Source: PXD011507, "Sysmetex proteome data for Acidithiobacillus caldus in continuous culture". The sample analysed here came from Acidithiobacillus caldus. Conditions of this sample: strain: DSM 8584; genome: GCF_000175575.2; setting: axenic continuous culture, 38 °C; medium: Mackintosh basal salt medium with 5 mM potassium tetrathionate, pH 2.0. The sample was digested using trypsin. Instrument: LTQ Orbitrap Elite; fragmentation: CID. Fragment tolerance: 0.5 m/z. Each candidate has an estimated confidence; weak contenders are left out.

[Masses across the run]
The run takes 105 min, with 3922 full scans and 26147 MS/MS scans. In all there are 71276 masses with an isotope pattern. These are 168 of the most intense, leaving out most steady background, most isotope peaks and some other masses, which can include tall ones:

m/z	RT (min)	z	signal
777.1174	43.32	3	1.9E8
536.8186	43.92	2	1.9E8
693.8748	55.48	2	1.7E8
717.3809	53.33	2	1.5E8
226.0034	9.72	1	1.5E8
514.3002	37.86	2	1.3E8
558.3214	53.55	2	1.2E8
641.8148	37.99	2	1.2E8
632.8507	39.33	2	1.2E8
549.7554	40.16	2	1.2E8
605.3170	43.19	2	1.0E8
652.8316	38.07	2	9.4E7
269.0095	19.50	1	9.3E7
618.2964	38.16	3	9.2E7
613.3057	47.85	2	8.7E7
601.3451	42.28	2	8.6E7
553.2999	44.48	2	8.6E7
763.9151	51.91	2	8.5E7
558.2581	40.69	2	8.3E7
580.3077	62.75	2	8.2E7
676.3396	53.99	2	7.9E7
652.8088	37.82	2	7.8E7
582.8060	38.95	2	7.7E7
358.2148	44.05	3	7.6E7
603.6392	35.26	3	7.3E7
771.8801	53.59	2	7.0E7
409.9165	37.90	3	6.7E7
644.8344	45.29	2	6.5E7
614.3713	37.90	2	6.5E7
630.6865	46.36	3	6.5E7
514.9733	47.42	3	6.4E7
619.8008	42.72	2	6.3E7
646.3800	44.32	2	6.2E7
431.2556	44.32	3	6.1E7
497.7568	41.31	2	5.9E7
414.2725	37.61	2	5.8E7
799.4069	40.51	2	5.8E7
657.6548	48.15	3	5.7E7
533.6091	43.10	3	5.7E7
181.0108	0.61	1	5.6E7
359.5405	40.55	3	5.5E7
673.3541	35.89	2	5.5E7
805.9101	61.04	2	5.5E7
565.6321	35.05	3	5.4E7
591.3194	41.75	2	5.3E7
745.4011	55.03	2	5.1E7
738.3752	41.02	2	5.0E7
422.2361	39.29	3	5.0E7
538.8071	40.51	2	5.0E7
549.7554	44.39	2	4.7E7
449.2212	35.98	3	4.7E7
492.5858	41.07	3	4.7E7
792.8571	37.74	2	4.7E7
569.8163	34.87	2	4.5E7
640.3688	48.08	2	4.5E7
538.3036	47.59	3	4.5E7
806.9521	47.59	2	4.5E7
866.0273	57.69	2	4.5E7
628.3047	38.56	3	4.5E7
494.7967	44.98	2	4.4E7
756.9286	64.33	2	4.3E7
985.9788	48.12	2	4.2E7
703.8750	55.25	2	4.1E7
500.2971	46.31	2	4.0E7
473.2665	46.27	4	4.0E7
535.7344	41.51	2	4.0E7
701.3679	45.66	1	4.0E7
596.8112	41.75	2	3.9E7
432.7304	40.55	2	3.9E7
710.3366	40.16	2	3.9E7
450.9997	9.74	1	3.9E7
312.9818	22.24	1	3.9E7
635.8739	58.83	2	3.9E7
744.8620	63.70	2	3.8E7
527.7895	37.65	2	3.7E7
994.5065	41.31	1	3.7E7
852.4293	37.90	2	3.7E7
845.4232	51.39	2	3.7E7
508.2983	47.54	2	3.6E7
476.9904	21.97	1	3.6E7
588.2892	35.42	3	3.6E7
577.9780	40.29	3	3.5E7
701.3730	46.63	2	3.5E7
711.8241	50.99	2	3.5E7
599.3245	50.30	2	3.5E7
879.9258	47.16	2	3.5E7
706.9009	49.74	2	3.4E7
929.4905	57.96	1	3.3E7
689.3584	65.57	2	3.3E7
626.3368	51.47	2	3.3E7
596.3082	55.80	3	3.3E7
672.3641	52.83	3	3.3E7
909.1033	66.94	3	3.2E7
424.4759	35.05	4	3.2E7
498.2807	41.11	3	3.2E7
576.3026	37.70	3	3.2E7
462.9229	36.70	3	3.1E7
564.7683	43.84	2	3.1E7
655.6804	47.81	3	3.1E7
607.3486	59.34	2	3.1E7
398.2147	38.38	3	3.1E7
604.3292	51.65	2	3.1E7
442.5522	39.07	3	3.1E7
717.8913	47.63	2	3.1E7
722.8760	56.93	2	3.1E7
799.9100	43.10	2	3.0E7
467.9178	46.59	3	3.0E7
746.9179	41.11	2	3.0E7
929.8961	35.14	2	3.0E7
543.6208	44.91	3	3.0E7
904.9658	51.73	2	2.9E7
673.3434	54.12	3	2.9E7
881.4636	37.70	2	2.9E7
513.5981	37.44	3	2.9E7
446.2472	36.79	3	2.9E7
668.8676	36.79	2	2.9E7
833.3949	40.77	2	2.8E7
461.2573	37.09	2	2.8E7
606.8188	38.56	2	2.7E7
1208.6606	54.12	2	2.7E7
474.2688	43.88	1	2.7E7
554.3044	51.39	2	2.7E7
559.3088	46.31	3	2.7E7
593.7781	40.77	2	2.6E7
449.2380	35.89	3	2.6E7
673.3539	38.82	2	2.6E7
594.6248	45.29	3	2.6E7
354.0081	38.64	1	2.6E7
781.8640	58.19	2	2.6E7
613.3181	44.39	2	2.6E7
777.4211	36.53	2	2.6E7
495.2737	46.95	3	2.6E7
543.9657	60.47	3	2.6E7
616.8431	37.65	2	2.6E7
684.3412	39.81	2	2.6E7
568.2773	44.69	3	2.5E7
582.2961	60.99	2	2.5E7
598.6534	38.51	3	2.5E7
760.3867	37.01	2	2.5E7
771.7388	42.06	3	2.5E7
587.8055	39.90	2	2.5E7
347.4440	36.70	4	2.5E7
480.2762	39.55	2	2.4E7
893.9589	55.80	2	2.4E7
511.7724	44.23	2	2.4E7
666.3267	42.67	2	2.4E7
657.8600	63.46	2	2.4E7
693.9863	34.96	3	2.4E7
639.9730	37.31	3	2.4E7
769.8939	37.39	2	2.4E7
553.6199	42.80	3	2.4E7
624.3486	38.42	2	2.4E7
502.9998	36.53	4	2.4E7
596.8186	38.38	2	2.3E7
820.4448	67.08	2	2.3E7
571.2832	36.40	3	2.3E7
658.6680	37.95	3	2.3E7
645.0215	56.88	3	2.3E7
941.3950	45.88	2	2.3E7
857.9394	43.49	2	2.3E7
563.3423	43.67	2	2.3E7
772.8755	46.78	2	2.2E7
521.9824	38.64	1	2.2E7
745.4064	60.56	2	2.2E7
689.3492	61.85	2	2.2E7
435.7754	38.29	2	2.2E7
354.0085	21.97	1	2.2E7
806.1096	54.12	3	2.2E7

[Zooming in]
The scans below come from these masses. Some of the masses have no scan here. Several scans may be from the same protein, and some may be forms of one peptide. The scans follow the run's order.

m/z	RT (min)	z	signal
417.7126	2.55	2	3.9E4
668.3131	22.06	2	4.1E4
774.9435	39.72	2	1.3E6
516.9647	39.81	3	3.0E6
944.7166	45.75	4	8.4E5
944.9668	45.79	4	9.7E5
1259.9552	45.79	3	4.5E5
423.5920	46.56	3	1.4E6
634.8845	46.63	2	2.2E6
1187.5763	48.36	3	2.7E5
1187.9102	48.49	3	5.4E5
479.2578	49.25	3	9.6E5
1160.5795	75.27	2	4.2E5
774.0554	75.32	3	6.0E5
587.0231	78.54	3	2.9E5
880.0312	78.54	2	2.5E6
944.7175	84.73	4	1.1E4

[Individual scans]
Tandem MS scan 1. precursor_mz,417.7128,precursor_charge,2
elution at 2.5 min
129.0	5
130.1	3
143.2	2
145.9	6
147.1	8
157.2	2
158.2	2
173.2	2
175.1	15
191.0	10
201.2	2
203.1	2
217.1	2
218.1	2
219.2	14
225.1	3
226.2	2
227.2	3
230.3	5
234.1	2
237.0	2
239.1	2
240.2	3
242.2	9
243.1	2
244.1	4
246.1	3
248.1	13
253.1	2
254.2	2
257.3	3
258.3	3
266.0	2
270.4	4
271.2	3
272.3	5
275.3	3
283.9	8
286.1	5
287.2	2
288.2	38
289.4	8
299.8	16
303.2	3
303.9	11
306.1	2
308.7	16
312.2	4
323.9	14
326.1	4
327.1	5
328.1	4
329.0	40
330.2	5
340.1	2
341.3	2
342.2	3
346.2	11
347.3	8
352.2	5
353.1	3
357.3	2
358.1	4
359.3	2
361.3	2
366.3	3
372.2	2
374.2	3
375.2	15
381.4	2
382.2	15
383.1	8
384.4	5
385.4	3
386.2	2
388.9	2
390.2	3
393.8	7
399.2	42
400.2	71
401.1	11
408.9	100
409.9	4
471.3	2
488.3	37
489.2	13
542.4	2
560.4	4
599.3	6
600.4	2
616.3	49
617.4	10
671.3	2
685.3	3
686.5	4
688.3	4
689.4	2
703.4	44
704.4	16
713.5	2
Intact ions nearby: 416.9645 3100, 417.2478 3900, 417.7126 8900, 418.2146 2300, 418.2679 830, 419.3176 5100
Proposed sequence: MSQAAAQK [99%]
Protein: Conjugal transfer protein TraT (BAE27_11860, A0A1E7YWM8)
Annotated peaks: 147.1 is y1, 191.0 is a2, 219.2 is b2, 308.7 is y6++, 346.2 is y3, 400.2 is b4-H2O or y4-NH3, 408.9 is precursor-H2O++, 488.3 is y5, 599.3 is y6-NH3, 600.4 is y6-NH3 iso1, 616.3 is y6, 617.4 is y6 iso1, 688.3 is b7, 703.4 is y7, 704.4 is y7 iso1

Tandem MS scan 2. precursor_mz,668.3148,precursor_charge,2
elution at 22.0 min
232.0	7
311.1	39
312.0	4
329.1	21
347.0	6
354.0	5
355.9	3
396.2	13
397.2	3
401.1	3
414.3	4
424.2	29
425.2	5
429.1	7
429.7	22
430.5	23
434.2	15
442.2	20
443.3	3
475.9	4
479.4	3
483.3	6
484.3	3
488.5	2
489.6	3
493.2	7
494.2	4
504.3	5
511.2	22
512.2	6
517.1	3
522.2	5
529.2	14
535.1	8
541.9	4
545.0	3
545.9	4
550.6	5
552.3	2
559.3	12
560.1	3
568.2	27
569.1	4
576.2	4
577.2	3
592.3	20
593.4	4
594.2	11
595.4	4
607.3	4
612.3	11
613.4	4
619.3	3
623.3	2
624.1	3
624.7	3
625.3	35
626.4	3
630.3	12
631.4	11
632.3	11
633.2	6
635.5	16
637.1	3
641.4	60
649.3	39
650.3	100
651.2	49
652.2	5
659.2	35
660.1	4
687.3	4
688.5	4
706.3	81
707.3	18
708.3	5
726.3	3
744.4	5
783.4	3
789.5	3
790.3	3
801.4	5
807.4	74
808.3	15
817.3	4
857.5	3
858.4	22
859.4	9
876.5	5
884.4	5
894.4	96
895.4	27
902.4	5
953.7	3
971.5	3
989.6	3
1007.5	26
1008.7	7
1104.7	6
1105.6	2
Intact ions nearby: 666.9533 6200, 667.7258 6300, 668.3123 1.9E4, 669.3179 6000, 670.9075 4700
Proposed sequence: EAQLSTGGGTSDGR [99%]
Protein: Succinyl-diaminopimelate desuccinylase (dapE, A0A1E7YWW2)
Annotated peaks: 311.1 is b3-H2O, 329.1 is b3, 424.2 is b4-H2O, 434.2 is y4, 442.2 is b4, 443.3 is b4 iso1, 511.2 is b5-H2O, 529.2 is b5, 535.1 is y5, 559.3 is y12-H2O++, 568.2 is y12++, 592.3 is y6, 593.4 is y6 iso1, 612.3 is b6-H2O, 630.3 is b6, 649.3 is y7, 659.2 is precursor-H2O++, 687.3 is b7, 706.3 is y8, 707.3 is y8 iso1, 726.3 is b8-H2O, 744.4 is b8, 783.4 is b9-H2O, 801.4 is b9, 807.4 is y9, 808.3 is y9 iso1, 884.4 is b10-H2O, 894.4 is y10, 895.4 is y10 iso1, 902.4 is b10, 971.5 is b11-H2O, 1007.5 is y11, 1008.7 is y11 iso1

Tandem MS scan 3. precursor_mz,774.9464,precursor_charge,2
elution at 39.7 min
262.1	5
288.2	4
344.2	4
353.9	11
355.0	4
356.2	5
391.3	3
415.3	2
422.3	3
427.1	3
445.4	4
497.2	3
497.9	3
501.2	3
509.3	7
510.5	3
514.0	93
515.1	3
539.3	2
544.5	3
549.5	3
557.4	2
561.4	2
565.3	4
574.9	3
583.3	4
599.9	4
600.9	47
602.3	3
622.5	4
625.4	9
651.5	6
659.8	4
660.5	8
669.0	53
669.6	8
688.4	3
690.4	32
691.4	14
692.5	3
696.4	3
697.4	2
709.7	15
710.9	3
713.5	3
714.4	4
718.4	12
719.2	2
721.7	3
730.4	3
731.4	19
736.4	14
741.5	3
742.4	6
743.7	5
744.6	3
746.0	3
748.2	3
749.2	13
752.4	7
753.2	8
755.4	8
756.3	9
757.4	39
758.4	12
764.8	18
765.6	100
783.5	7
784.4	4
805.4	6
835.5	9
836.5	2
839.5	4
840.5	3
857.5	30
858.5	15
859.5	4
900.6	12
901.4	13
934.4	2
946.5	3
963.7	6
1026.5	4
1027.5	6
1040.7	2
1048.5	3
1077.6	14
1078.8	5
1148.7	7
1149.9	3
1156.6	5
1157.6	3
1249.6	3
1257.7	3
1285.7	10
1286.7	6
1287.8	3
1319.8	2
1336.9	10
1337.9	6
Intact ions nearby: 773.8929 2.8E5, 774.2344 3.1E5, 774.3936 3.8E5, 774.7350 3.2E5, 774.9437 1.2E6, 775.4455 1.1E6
Proposed sequence: IVSTANQVNLSFKK [99%]
Protein: Conjugal transfer protein TraT (BAE27_11860, A0A1E7YWM8)
Annotated peaks: 422.3 is y3, 509.3 is y4, 622.5 is y5, 625.4 is y11++, 669.0 is y12++, 696.4 is b7-H2O, 714.4 is b7, 718.4 is y6-H2O or y13++, 736.4 is y6, 765.6 is precursor-H2O++, 835.5 is y7, 836.5 is y7 iso1, 963.7 is y8, 1040.7 is b10, 1077.6 is y9, 1078.8 is y9 iso1, 1148.7 is y10, 1149.9 is y10 iso1, 1257.7 is b12-NH3, 1319.8 is y12-NH3, 1336.9 is y12, 1337.9 is y12 iso1

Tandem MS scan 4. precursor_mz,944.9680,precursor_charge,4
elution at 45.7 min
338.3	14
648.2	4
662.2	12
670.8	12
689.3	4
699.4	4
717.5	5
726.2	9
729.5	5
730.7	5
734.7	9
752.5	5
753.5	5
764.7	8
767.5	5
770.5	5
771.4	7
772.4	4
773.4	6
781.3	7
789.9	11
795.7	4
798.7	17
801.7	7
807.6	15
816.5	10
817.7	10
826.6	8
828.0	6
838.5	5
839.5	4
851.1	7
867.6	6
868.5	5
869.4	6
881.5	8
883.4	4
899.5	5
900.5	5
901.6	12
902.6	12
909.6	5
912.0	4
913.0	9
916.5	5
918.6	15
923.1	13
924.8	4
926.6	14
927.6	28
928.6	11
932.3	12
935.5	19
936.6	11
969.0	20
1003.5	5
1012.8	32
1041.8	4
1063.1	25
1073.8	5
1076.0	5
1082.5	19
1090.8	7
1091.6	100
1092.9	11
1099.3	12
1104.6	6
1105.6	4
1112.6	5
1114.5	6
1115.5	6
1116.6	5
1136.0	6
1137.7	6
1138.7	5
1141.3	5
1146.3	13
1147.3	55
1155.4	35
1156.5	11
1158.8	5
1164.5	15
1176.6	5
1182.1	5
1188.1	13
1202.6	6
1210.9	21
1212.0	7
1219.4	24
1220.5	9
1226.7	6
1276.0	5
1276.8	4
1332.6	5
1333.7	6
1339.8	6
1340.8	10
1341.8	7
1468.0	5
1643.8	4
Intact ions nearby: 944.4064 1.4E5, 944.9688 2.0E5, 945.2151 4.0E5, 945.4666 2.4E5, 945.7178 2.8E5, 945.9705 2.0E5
Proposed sequence: SKAPVSQQTNANLQQGTSTTTTQ[Deamidated]EVAGTGHWIDYR [65%]
Protein: Conjugal transfer protein TraT (BAE27_11860, A0A1E7YWM8), if the peptide is right
Annotated peaks: 338.3 is y2, 670.8 is b13++, 734.7 is b14++, 752.5 is y5, 798.7 is b15++, 826.6 is b8, 913.0 is y25+++, 918.6 is y16++, 927.6 is b9, 928.6 is b9 iso1, 969.0 is y17++, 1012.8 is y18++, 1063.1 is y19++, 1082.5 is y20-H2O++, 1091.6 is y20++, 1104.6 is y9, 1105.6 is y9 iso1, 1112.6 is b11, 1147.3 is b33+++, 1155.4 is y21++, 1164.5 is y32+++, 1219.4 is y22++, 1226.7 is b12, 1339.8 is b13

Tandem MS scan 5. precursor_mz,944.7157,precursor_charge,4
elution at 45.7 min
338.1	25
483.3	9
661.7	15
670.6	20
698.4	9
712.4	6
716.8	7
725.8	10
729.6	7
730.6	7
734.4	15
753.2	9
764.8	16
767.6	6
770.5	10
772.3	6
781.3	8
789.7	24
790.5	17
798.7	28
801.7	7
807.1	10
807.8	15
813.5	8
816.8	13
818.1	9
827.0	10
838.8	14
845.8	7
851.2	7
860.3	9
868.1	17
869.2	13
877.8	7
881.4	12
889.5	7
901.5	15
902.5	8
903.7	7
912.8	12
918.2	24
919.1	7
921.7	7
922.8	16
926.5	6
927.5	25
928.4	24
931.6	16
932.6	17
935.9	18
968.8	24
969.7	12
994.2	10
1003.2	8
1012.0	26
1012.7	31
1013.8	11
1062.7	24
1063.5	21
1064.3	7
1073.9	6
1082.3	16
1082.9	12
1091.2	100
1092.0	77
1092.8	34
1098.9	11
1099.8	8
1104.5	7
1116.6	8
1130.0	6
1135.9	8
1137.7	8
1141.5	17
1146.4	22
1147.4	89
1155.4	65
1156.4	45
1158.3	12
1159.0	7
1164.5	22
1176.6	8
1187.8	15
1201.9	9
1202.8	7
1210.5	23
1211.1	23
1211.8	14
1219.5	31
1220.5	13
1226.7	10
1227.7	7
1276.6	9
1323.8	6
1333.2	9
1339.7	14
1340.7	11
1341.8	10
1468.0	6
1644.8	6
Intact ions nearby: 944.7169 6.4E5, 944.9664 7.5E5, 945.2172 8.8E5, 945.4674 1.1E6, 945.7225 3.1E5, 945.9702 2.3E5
Proposed sequence: SKAPVSQQTNANLQQGTSTTTTQEVAGTGHWIDYR [99%]
Protein: Conjugal transfer protein TraT (BAE27_11860, A0A1E7YWM8)
Annotated peaks: 338.1 is y2, 483.3 is b5, 670.6 is b13++, 698.4 is b7, 734.4 is b14++ or y5-H2O, 770.5 is y21+++, 798.7 is b15++, 827.0 is b16++, 889.5 is y6, 912.8 is y25+++ or b18-NH3++, 927.5 is b9, 968.8 is y17++, 1012.0 is y18++, 1062.7 is y19++, 1091.2 is y20++, 1104.5 is y9, 1147.4 is b33+++, 1155.4 is y21++, 1219.5 is y22++, 1226.7 is b12, 1227.7 is b12 iso1, 1323.8 is y24-H2O++, 1339.7 is b13, 1340.7 is b13 iso1, 1468.0 is b14

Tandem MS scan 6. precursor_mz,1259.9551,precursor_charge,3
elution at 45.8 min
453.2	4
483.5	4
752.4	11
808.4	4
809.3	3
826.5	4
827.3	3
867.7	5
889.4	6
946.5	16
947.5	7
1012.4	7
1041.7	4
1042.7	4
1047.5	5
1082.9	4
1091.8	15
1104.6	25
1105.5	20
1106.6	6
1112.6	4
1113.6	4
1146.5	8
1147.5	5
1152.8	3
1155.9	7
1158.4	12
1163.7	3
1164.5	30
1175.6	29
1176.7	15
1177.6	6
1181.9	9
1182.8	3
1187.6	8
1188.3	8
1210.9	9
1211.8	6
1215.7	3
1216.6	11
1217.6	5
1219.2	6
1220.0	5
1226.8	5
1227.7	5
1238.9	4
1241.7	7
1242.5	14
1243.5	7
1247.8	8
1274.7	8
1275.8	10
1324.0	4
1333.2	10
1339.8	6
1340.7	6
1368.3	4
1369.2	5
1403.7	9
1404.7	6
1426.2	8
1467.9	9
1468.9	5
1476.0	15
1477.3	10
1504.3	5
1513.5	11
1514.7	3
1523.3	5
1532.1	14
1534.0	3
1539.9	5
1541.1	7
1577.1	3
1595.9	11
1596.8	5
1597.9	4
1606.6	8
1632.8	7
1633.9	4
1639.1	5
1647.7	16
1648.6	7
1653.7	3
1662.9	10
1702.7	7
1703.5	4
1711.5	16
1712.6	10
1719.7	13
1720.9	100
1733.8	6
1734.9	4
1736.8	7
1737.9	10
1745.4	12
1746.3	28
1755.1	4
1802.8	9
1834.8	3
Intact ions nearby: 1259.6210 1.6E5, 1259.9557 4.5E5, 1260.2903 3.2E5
Proposed sequence: SKAPVSQQTNAN[Deamidated]LQQGTSTTTTQEVAGTGHWIDYR via the M+1 peak [45%]; else SKAPVSQQTNANLQQGTSTTTTQEVAGTGHWIDYR via the M+2 peak [25%]; else SKAPVSQQTN[Deamidated]ANLQQGTSTTTTQEVAGTGHWIDYR via the M+1 peak [15%]
Deamidation and a 13C precursor both add about 1 Da.
Protein: Conjugal transfer protein TraT (BAE27_11860, A0A1E7YWM8)
Annotated peaks (top candidate): 453.2 is y3, 752.4 is y5, 826.5 is b8, 946.5 is y7, 947.5 is y7 iso1, 1041.7 is b10, 1047.5 is y8, 1104.6 is y9, 1105.5 is y9 iso1, 1112.6 is b11, 1164.5 is y32+++, 1175.6 is y10, 1176.7 is y10 iso1, 1187.6 is b23++, 1219.2 is y22++, 1274.7 is y11, 1275.8 is y23++, 1333.2 is y24++, 1403.7 is y12, 1404.7 is y12 iso1, 1513.5 is b30++, 1632.8 is y14, 1633.9 is y14 iso1, 1647.7 is y30++, 1662.9 is b32++, 1711.5 is b33-H2O++, 1733.8 is y15, 1734.9 is y15 iso1, 1746.3 is y32++, 1834.8 is y16

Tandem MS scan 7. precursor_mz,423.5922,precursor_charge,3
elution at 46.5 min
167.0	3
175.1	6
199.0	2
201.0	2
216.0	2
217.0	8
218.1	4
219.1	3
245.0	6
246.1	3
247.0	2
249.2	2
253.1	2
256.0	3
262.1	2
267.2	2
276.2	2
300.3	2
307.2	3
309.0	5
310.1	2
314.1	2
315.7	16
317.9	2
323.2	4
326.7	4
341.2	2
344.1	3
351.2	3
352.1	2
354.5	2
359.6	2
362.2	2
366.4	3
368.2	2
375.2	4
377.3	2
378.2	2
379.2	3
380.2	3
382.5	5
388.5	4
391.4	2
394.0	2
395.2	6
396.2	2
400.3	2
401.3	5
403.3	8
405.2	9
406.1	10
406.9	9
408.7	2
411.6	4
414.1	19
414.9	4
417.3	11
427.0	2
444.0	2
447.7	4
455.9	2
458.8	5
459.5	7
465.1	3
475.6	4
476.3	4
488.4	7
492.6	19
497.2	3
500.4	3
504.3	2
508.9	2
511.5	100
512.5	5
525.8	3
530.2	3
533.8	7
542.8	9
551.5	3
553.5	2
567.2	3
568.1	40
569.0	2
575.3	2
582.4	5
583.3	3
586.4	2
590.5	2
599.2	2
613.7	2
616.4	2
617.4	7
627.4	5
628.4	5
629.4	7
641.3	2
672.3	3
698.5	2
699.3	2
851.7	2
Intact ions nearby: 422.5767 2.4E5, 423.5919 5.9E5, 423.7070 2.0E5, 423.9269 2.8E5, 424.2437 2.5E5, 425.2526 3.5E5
Proposed sequence: ALRPLTELVEK [99%]
Protein: Succinyl-diaminopimelate desuccinylase (dapE, A0A1E7YWW2)
Annotated peaks: 375.2 is y3, 542.8 is y9++, 551.5 is b5, 617.4 is y5

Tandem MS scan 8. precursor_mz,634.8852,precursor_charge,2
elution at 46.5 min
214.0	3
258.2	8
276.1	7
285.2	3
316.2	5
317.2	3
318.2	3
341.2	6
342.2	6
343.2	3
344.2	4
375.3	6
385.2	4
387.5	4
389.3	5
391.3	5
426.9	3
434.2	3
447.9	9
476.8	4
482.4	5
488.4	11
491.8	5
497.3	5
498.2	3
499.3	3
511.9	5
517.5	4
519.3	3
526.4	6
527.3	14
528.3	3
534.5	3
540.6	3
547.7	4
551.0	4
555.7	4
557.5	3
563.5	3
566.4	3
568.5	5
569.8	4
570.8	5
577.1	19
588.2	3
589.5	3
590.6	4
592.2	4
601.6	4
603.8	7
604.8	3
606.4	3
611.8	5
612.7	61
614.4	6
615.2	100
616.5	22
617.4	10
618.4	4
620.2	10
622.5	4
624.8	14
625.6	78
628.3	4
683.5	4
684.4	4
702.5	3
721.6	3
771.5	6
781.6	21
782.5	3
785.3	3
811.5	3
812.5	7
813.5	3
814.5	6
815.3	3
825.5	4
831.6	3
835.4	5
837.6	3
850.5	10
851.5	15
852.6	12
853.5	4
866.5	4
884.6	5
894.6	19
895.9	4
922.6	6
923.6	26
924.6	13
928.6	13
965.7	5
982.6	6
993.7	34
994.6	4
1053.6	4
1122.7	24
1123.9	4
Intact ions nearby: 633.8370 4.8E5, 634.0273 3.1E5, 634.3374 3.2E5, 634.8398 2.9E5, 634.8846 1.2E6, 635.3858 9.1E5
Proposed sequence: ALRPLTELVEK [99%]
Protein: Succinyl-diaminopimelate desuccinylase (dapE, A0A1E7YWW2)
Annotated peaks: 258.2 is y2-H2O, 276.1 is y2, 341.2 is b3, 375.3 is y3, 447.9 is b8++, 488.4 is y4, 617.4 is y5, 618.4 is y5 iso1, 625.6 is precursor-H2O++, 781.6 is b7, 782.5 is b7 iso1, 814.5 is y7-NH3, 815.3 is y7-NH3 iso1, 831.6 is y7, 894.6 is b8, 928.6 is y8, 993.7 is b9, 994.6 is b9 iso1, 1122.7 is b10, 1123.9 is b10 iso1

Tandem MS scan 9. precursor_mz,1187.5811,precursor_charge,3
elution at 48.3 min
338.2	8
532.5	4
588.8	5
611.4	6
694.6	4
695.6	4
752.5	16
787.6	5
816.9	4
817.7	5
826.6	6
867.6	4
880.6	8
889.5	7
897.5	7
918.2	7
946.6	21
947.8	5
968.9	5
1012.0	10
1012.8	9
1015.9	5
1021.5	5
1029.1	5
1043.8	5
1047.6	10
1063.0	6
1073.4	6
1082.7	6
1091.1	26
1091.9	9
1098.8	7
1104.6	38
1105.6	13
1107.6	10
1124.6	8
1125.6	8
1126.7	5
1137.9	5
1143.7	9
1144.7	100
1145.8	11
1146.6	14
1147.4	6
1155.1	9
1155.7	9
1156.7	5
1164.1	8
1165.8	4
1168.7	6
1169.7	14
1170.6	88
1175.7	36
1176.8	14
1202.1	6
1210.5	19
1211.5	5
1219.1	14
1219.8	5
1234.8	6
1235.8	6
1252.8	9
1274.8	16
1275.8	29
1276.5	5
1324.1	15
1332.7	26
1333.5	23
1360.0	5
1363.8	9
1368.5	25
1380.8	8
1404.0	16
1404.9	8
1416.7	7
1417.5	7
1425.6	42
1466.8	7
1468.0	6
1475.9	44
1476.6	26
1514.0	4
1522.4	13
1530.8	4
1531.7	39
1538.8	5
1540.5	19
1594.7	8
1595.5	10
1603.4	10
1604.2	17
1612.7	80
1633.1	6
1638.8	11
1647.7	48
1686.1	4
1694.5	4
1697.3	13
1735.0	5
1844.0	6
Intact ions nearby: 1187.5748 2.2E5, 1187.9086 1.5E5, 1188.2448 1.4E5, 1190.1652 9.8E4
Against scan 5, the neutral mass is about 215.11 Da lighter. Recurring here: scan 5's y2, y6, y9, y18++, y20++, y21++ and y22++. Shifted by that mass: scan 5's b13 to 1124.6 (b11 here), b14 to 1252.8 (b12 here).
Proposed sequence: APVSQQTNANLQQGTSTTTTQEVAGTGHWIDYR [99%]
Protein: Conjugal transfer protein TraT (BAE27_11860, A0A1E7YWM8)
Annotated peaks: 338.2 is y2, 611.4 is b6, 752.5 is y5, 826.6 is b8, 867.6 is y15++, 880.6 is b9-NH3, 889.5 is y6, 897.5 is b9, 918.2 is y16++, 946.6 is y7, 1012.0 is y18++, 1047.6 is y8, 1091.1 is y20++, 1104.6 is y9, 1105.6 is y9 iso1, 1107.6 is b11-NH3, 1124.6 is b11, 1155.1 is y21++, 1175.7 is y10, 1176.8 is y10 iso1, 1219.1 is y22++, 1234.8 is b12-H2O, 1235.8 is b12-NH3, 1252.8 is b12, 1274.8 is y11, 1275.8 is y23++, 1332.7 is y24++, 1363.8 is b13-NH3, 1368.5 is y25++, 1380.8 is b13, 1404.0 is y12, 1404.9 is y12 iso1, 1425.6 is y26++, 1466.8 is y27-H2O++, 1475.9 is y27++, 1530.8 is y28-H2O++, 1531.7 is y13, 1538.8 is b15, 1603.4 is b31-H2O++, 1604.2 is y29++, 1612.7 is b31++, 1647.7 is y30++

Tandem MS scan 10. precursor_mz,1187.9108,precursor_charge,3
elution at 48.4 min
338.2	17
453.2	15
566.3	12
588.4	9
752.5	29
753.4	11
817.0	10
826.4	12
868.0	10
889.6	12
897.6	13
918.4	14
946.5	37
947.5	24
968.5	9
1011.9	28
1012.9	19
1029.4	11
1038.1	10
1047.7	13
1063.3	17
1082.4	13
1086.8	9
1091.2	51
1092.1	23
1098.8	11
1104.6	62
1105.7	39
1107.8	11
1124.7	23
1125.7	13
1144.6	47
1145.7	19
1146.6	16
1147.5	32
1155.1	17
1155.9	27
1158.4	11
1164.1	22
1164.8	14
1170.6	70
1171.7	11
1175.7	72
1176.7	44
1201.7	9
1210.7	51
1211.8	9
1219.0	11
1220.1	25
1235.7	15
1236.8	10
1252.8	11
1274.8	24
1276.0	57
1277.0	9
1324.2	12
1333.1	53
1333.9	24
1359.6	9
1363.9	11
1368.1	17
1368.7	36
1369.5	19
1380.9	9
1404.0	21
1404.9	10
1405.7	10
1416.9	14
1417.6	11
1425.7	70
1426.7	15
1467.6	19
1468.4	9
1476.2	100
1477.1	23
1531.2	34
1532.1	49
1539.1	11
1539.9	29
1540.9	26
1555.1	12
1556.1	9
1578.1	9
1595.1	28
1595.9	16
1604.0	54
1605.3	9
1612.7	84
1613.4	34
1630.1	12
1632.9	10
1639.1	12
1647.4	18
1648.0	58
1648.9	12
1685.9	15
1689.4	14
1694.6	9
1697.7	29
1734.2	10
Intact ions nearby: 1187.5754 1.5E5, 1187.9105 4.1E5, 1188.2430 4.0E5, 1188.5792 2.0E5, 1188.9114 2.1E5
Compared with scan 9, this peptide measures about 0.99 Da heavier. The peaks in common include scan 9's y20++, y21++, y23++, y24++, y25++, y26++, y27++ and y30++.
Proposed sequence: APVSQQTNAN[Deamidated]LQQGTSTTTTQEVAGTGHWIDYR [75%]; else APVSQQTNANLQQGTSTTTTQ[Deamidated]EVAGTGHWIDYR [10%]; else APVSQQTNANLQ[Deamidated]QGTSTTTTQEVAGTGHWIDYR [5%]
The site of the modification is ambiguous.
Protein: Conjugal transfer protein TraT (BAE27_11860, A0A1E7YWM8)
Annotated peaks (top candidate): 338.2 is y2, 453.2 is y3, 566.3 is y4, 588.4 is y10++, 752.5 is y5, 753.4 is y5 iso1, 817.0 is y14++, 826.4 is b8, 889.6 is y6, 897.6 is b9, 918.4 is y16++, 946.5 is y7, 947.5 is y7 iso1, 968.5 is y17++, 1047.7 is y8, 1091.2 is y20++, 1104.6 is y9, 1105.7 is y9 iso1, 1144.6 is b22++, 1155.1 is y21++, 1175.7 is y10, 1176.7 is y10 iso1, 1235.7 is b12-H2O, 1236.8 is b12-H2O iso1, 1274.8 is y11, 1276.0 is y23++, 1333.1 is y24++, 1368.7 is y25++, 1425.7 is y26++, 1476.2 is y27++, 1539.9 is b15, 1540.9 is b15 iso1, 1604.0 is b31-H2O++ or y29++, 1612.7 is b31++, 1632.9 is y14, 1648.0 is y30++, 1694.6 is b32++, 1697.7 is y31++

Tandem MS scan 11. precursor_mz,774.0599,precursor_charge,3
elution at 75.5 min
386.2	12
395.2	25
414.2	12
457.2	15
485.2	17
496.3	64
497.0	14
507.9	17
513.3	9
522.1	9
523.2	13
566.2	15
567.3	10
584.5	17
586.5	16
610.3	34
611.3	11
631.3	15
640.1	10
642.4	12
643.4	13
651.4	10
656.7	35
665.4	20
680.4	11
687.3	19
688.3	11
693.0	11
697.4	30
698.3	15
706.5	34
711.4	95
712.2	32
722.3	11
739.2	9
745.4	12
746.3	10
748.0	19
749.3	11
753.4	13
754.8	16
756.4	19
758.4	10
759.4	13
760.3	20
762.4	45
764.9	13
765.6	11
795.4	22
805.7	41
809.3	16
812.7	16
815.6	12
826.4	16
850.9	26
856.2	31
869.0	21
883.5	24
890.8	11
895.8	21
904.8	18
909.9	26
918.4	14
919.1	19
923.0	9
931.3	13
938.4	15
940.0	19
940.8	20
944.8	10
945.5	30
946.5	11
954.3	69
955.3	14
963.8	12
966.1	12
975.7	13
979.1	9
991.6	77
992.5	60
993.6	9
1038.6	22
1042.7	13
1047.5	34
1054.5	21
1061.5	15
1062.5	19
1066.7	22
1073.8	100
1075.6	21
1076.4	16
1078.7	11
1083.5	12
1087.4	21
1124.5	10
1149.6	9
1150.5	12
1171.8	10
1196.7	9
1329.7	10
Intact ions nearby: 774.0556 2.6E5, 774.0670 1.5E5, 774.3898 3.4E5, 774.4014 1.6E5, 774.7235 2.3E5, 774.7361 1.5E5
Proposed sequence: NLDVAALEQEIDANLTSQGYR [90%]
Protein: Conjugal transfer protein TraT (BAE27_11860, A0A1E7YWM8)
Annotated peaks: 395.2 is y3, 496.3 is b5-NH3, 513.3 is b5, 523.2 is y4, 584.5 is b6, 610.3 is y5, 611.3 is y5 iso1, 656.7 is b12++, 680.4 is b7-NH3, 697.4 is b7, 698.3 is b7 iso1, 711.4 is y6, 748.0 is y13++, 805.7 is b15++, 812.7 is y14++, 826.4 is b8, 856.2 is b16++, 869.0 is y15++, 904.8 is y16++, 938.4 is y8, 940.0 is y17++, 954.3 is b9 or b18-H2O++, 963.8 is b18++, 1073.8 is b20++, 1083.5 is b10, 1124.5 is y10, 1196.7 is b11

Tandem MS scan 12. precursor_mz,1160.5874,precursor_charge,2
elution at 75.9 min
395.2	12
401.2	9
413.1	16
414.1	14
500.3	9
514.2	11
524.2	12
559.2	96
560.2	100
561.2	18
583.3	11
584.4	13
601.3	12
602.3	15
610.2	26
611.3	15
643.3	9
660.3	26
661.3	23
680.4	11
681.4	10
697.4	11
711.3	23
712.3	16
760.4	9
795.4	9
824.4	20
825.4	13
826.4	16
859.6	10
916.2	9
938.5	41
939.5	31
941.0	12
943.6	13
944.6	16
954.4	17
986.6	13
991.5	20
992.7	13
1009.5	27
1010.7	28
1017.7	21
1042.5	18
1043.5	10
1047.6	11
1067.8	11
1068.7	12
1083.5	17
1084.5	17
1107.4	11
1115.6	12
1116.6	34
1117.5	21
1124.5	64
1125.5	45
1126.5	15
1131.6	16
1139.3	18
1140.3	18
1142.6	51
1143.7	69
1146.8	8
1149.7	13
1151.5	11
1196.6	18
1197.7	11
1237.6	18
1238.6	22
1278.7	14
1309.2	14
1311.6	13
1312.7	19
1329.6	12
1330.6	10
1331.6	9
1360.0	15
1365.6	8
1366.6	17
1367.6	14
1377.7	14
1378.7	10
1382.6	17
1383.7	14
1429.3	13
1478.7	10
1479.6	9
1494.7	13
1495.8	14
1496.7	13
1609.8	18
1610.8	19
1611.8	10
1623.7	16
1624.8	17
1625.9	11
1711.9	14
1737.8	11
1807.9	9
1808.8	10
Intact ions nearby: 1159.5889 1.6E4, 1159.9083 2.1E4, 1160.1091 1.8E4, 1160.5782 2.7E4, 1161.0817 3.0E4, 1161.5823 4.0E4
Same neutral mass as scan 11, in a different charge state and at about the same time. The peaks in common include that scan's b8, b10, b11, y3, y5, y6, y8 and y10.
Proposed sequence: NLDVAALEQEIDANLTSQGYR [90%]
Protein: Conjugal transfer protein TraT (BAE27_11860, A0A1E7YWM8)
Annotated peaks: 395.2 is y3, 584.4 is b6, 610.2 is y5, 680.4 is b7-NH3, 697.4 is b7, 711.3 is y6, 824.4 is y7, 825.4 is y7 iso1, 826.4 is b8, 938.5 is y8, 939.5 is y8 iso1, 954.4 is b9, 1009.5 is y9, 1083.5 is b10, 1124.5 is y10, 1125.5 is y10 iso1, 1151.5 is precursor-H2O++, 1196.6 is b11, 1197.7 is b11 iso1, 1237.6 is y11, 1311.6 is b12, 1365.6 is b13-NH3, 1366.6 is y12, 1367.6 is y12 iso1, 1382.6 is b13, 1383.7 is b13 iso1, 1478.7 is b14-H2O, 1494.7 is y13, 1495.8 is y13 iso1, 1609.8 is b15, 1610.8 is b15 iso1, 1623.7 is y14, 1624.8 is y14 iso1, 1807.9 is y16, 1808.8 is y16 iso1

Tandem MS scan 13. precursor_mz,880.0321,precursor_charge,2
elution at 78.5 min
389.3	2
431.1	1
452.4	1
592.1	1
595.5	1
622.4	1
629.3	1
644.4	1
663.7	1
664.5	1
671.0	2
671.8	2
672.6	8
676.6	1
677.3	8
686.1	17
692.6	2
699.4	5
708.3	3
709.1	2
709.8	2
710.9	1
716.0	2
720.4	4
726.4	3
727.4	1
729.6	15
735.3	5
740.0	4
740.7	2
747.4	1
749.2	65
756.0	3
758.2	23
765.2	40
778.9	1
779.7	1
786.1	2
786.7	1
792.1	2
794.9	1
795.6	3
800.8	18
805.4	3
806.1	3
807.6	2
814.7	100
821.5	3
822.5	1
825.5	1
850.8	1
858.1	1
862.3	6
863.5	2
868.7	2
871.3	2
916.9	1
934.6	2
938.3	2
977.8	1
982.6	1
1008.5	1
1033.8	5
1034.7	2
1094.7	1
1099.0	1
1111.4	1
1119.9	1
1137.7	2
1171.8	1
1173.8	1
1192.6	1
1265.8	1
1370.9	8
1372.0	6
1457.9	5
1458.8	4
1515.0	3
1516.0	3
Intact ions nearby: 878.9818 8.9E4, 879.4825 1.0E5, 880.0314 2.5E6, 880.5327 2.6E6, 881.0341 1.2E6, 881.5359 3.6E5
Proposed sequence: AVPLLQAQLVHSISGII [99%]
Protein: Conjugal transfer protein TraT (BAE27_11860, A0A1E7YWM8)
Annotated peaks: 686.1 is b13++, 726.4 is y7, 727.4 is y7 iso1, 729.6 is b14++, 749.2 is b15-H2O++, 758.2 is b15++, 814.7 is b16++, 821.5 is b8, 822.5 is b8 iso1, 1033.8 is b10, 1034.7 is b10 iso1, 1137.7 is y11, 1370.9 is b13, 1372.0 is b13 iso1, 1457.9 is b14, 1458.8 is b14 iso1, 1515.0 is b15, 1516.0 is b15 iso1

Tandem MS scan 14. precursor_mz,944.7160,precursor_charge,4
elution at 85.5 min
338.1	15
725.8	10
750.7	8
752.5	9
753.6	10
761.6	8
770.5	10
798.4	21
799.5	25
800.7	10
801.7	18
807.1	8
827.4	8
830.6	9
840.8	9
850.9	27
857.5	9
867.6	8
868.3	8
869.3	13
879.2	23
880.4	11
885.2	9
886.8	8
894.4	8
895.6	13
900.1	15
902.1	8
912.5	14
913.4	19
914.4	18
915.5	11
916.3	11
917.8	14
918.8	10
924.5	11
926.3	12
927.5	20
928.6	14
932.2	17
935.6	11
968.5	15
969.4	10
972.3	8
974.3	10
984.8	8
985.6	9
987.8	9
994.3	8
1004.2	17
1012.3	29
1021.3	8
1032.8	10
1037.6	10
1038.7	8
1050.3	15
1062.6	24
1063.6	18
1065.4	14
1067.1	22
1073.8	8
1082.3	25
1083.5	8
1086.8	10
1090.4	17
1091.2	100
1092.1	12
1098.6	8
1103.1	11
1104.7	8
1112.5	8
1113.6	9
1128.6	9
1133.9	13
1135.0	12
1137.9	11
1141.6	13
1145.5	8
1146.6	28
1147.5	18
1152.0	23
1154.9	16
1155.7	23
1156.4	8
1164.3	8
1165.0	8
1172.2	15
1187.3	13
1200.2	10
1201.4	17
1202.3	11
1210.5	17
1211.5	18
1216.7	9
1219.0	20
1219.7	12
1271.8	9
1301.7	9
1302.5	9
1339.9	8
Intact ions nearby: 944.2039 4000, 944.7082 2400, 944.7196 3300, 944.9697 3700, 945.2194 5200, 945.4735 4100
Same precursor as scan 5, but 40 min later. Recurring here: scan 5's b9, y2, y9, y17++, y18++, y19++, y20++ and y22++.
Proposed sequence: SKAPVSQQTNANLQQGTSTTTTQEVAGTGHWIDYR [99%]
Protein: Conjugal transfer protein TraT (BAE27_11860, A0A1E7YWM8)
Annotated peaks: 338.1 is y2, 752.5 is y5, 798.4 is b15++ or a8, 867.6 is y15++, 927.5 is b9, 928.6 is b9 iso1, 968.5 is y17++, 1012.3 is y18++, 1062.6 is y19++, 1091.2 is y20++, 1098.6 is y30+++, 1104.7 is y9, 1112.5 is b11, 1164.3 is y32+++, 1187.3 is b23++, 1219.0 is y22++

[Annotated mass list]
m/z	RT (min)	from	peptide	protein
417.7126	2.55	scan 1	MSQAAAQK	Conjugal transfer protein TraT (A0A1E7YWM8)
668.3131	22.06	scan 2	EAQLSTGGGTSDGR	dapE
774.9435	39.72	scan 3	IVSTANQVNLSFKK	Conjugal transfer protein TraT (A0A1E7YWM8)
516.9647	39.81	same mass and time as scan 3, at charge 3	IVSTANQVNLSFKK	Conjugal transfer protein TraT (A0A1E7YWM8)
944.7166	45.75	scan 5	SKAPVSQQTNANLQQGTSTTTTQEVAGTGHWIDYR	Conjugal transfer protein TraT (A0A1E7YWM8)
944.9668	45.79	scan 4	SKAPVSQQTNANLQQGTSTTTTQ[Deamidated]EVAGTGHWIDYR (uncertain)	Conjugal transfer protein TraT (A0A1E7YWM8), if the peptide is right
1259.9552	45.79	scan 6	SKAPVSQQTNAN[Deamidated]LQQGTSTTTTQEVAGTGHWIDYR via the M+1 peak (uncertain)	Conjugal transfer protein TraT (A0A1E7YWM8)
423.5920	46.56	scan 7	ALRPLTELVEK	dapE
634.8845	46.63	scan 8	ALRPLTELVEK	dapE
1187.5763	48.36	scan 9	APVSQQTNANLQQGTSTTTTQEVAGTGHWIDYR	Conjugal transfer protein TraT (A0A1E7YWM8)
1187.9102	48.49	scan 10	APVSQQTNAN[Deamidated]LQQGTSTTTTQEVAGTGHWIDYR (site uncertain)	Conjugal transfer protein TraT (A0A1E7YWM8)
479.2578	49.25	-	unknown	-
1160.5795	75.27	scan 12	NLDVAALEQEIDANLTSQGYR	Conjugal transfer protein TraT (A0A1E7YWM8)
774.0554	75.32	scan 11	NLDVAALEQEIDANLTSQGYR	Conjugal transfer protein TraT (A0A1E7YWM8)
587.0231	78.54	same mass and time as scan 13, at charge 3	AVPLLQAQLVHSISGII	Conjugal transfer protein TraT (A0A1E7YWM8)
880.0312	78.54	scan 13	AVPLLQAQLVHSISGII	Conjugal transfer protein TraT (A0A1E7YWM8)
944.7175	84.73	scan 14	SKAPVSQQTNANLQQGTSTTTTQEVAGTGHWIDYR	Conjugal transfer protein TraT (A0A1E7YWM8)

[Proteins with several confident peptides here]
- Scans 1, 3, 5, 6, 9, 10, 11, 12, 13 and 14: 6 peptides of Conjugal transfer protein TraT (BAE27_11860, A0A1E7YWM8). These scans cover residues 72-92, 113-120, 181-215 and 218-248 of its 248 residues. Scan 4 may belong here too.
- Scans 2, 7 and 8: 2 peptides of Succinyl-diaminopimelate desuccinylase (dapE, A0A1E7YWW2). These scans cover residues 210-220 and 318-331 of its 382 residues.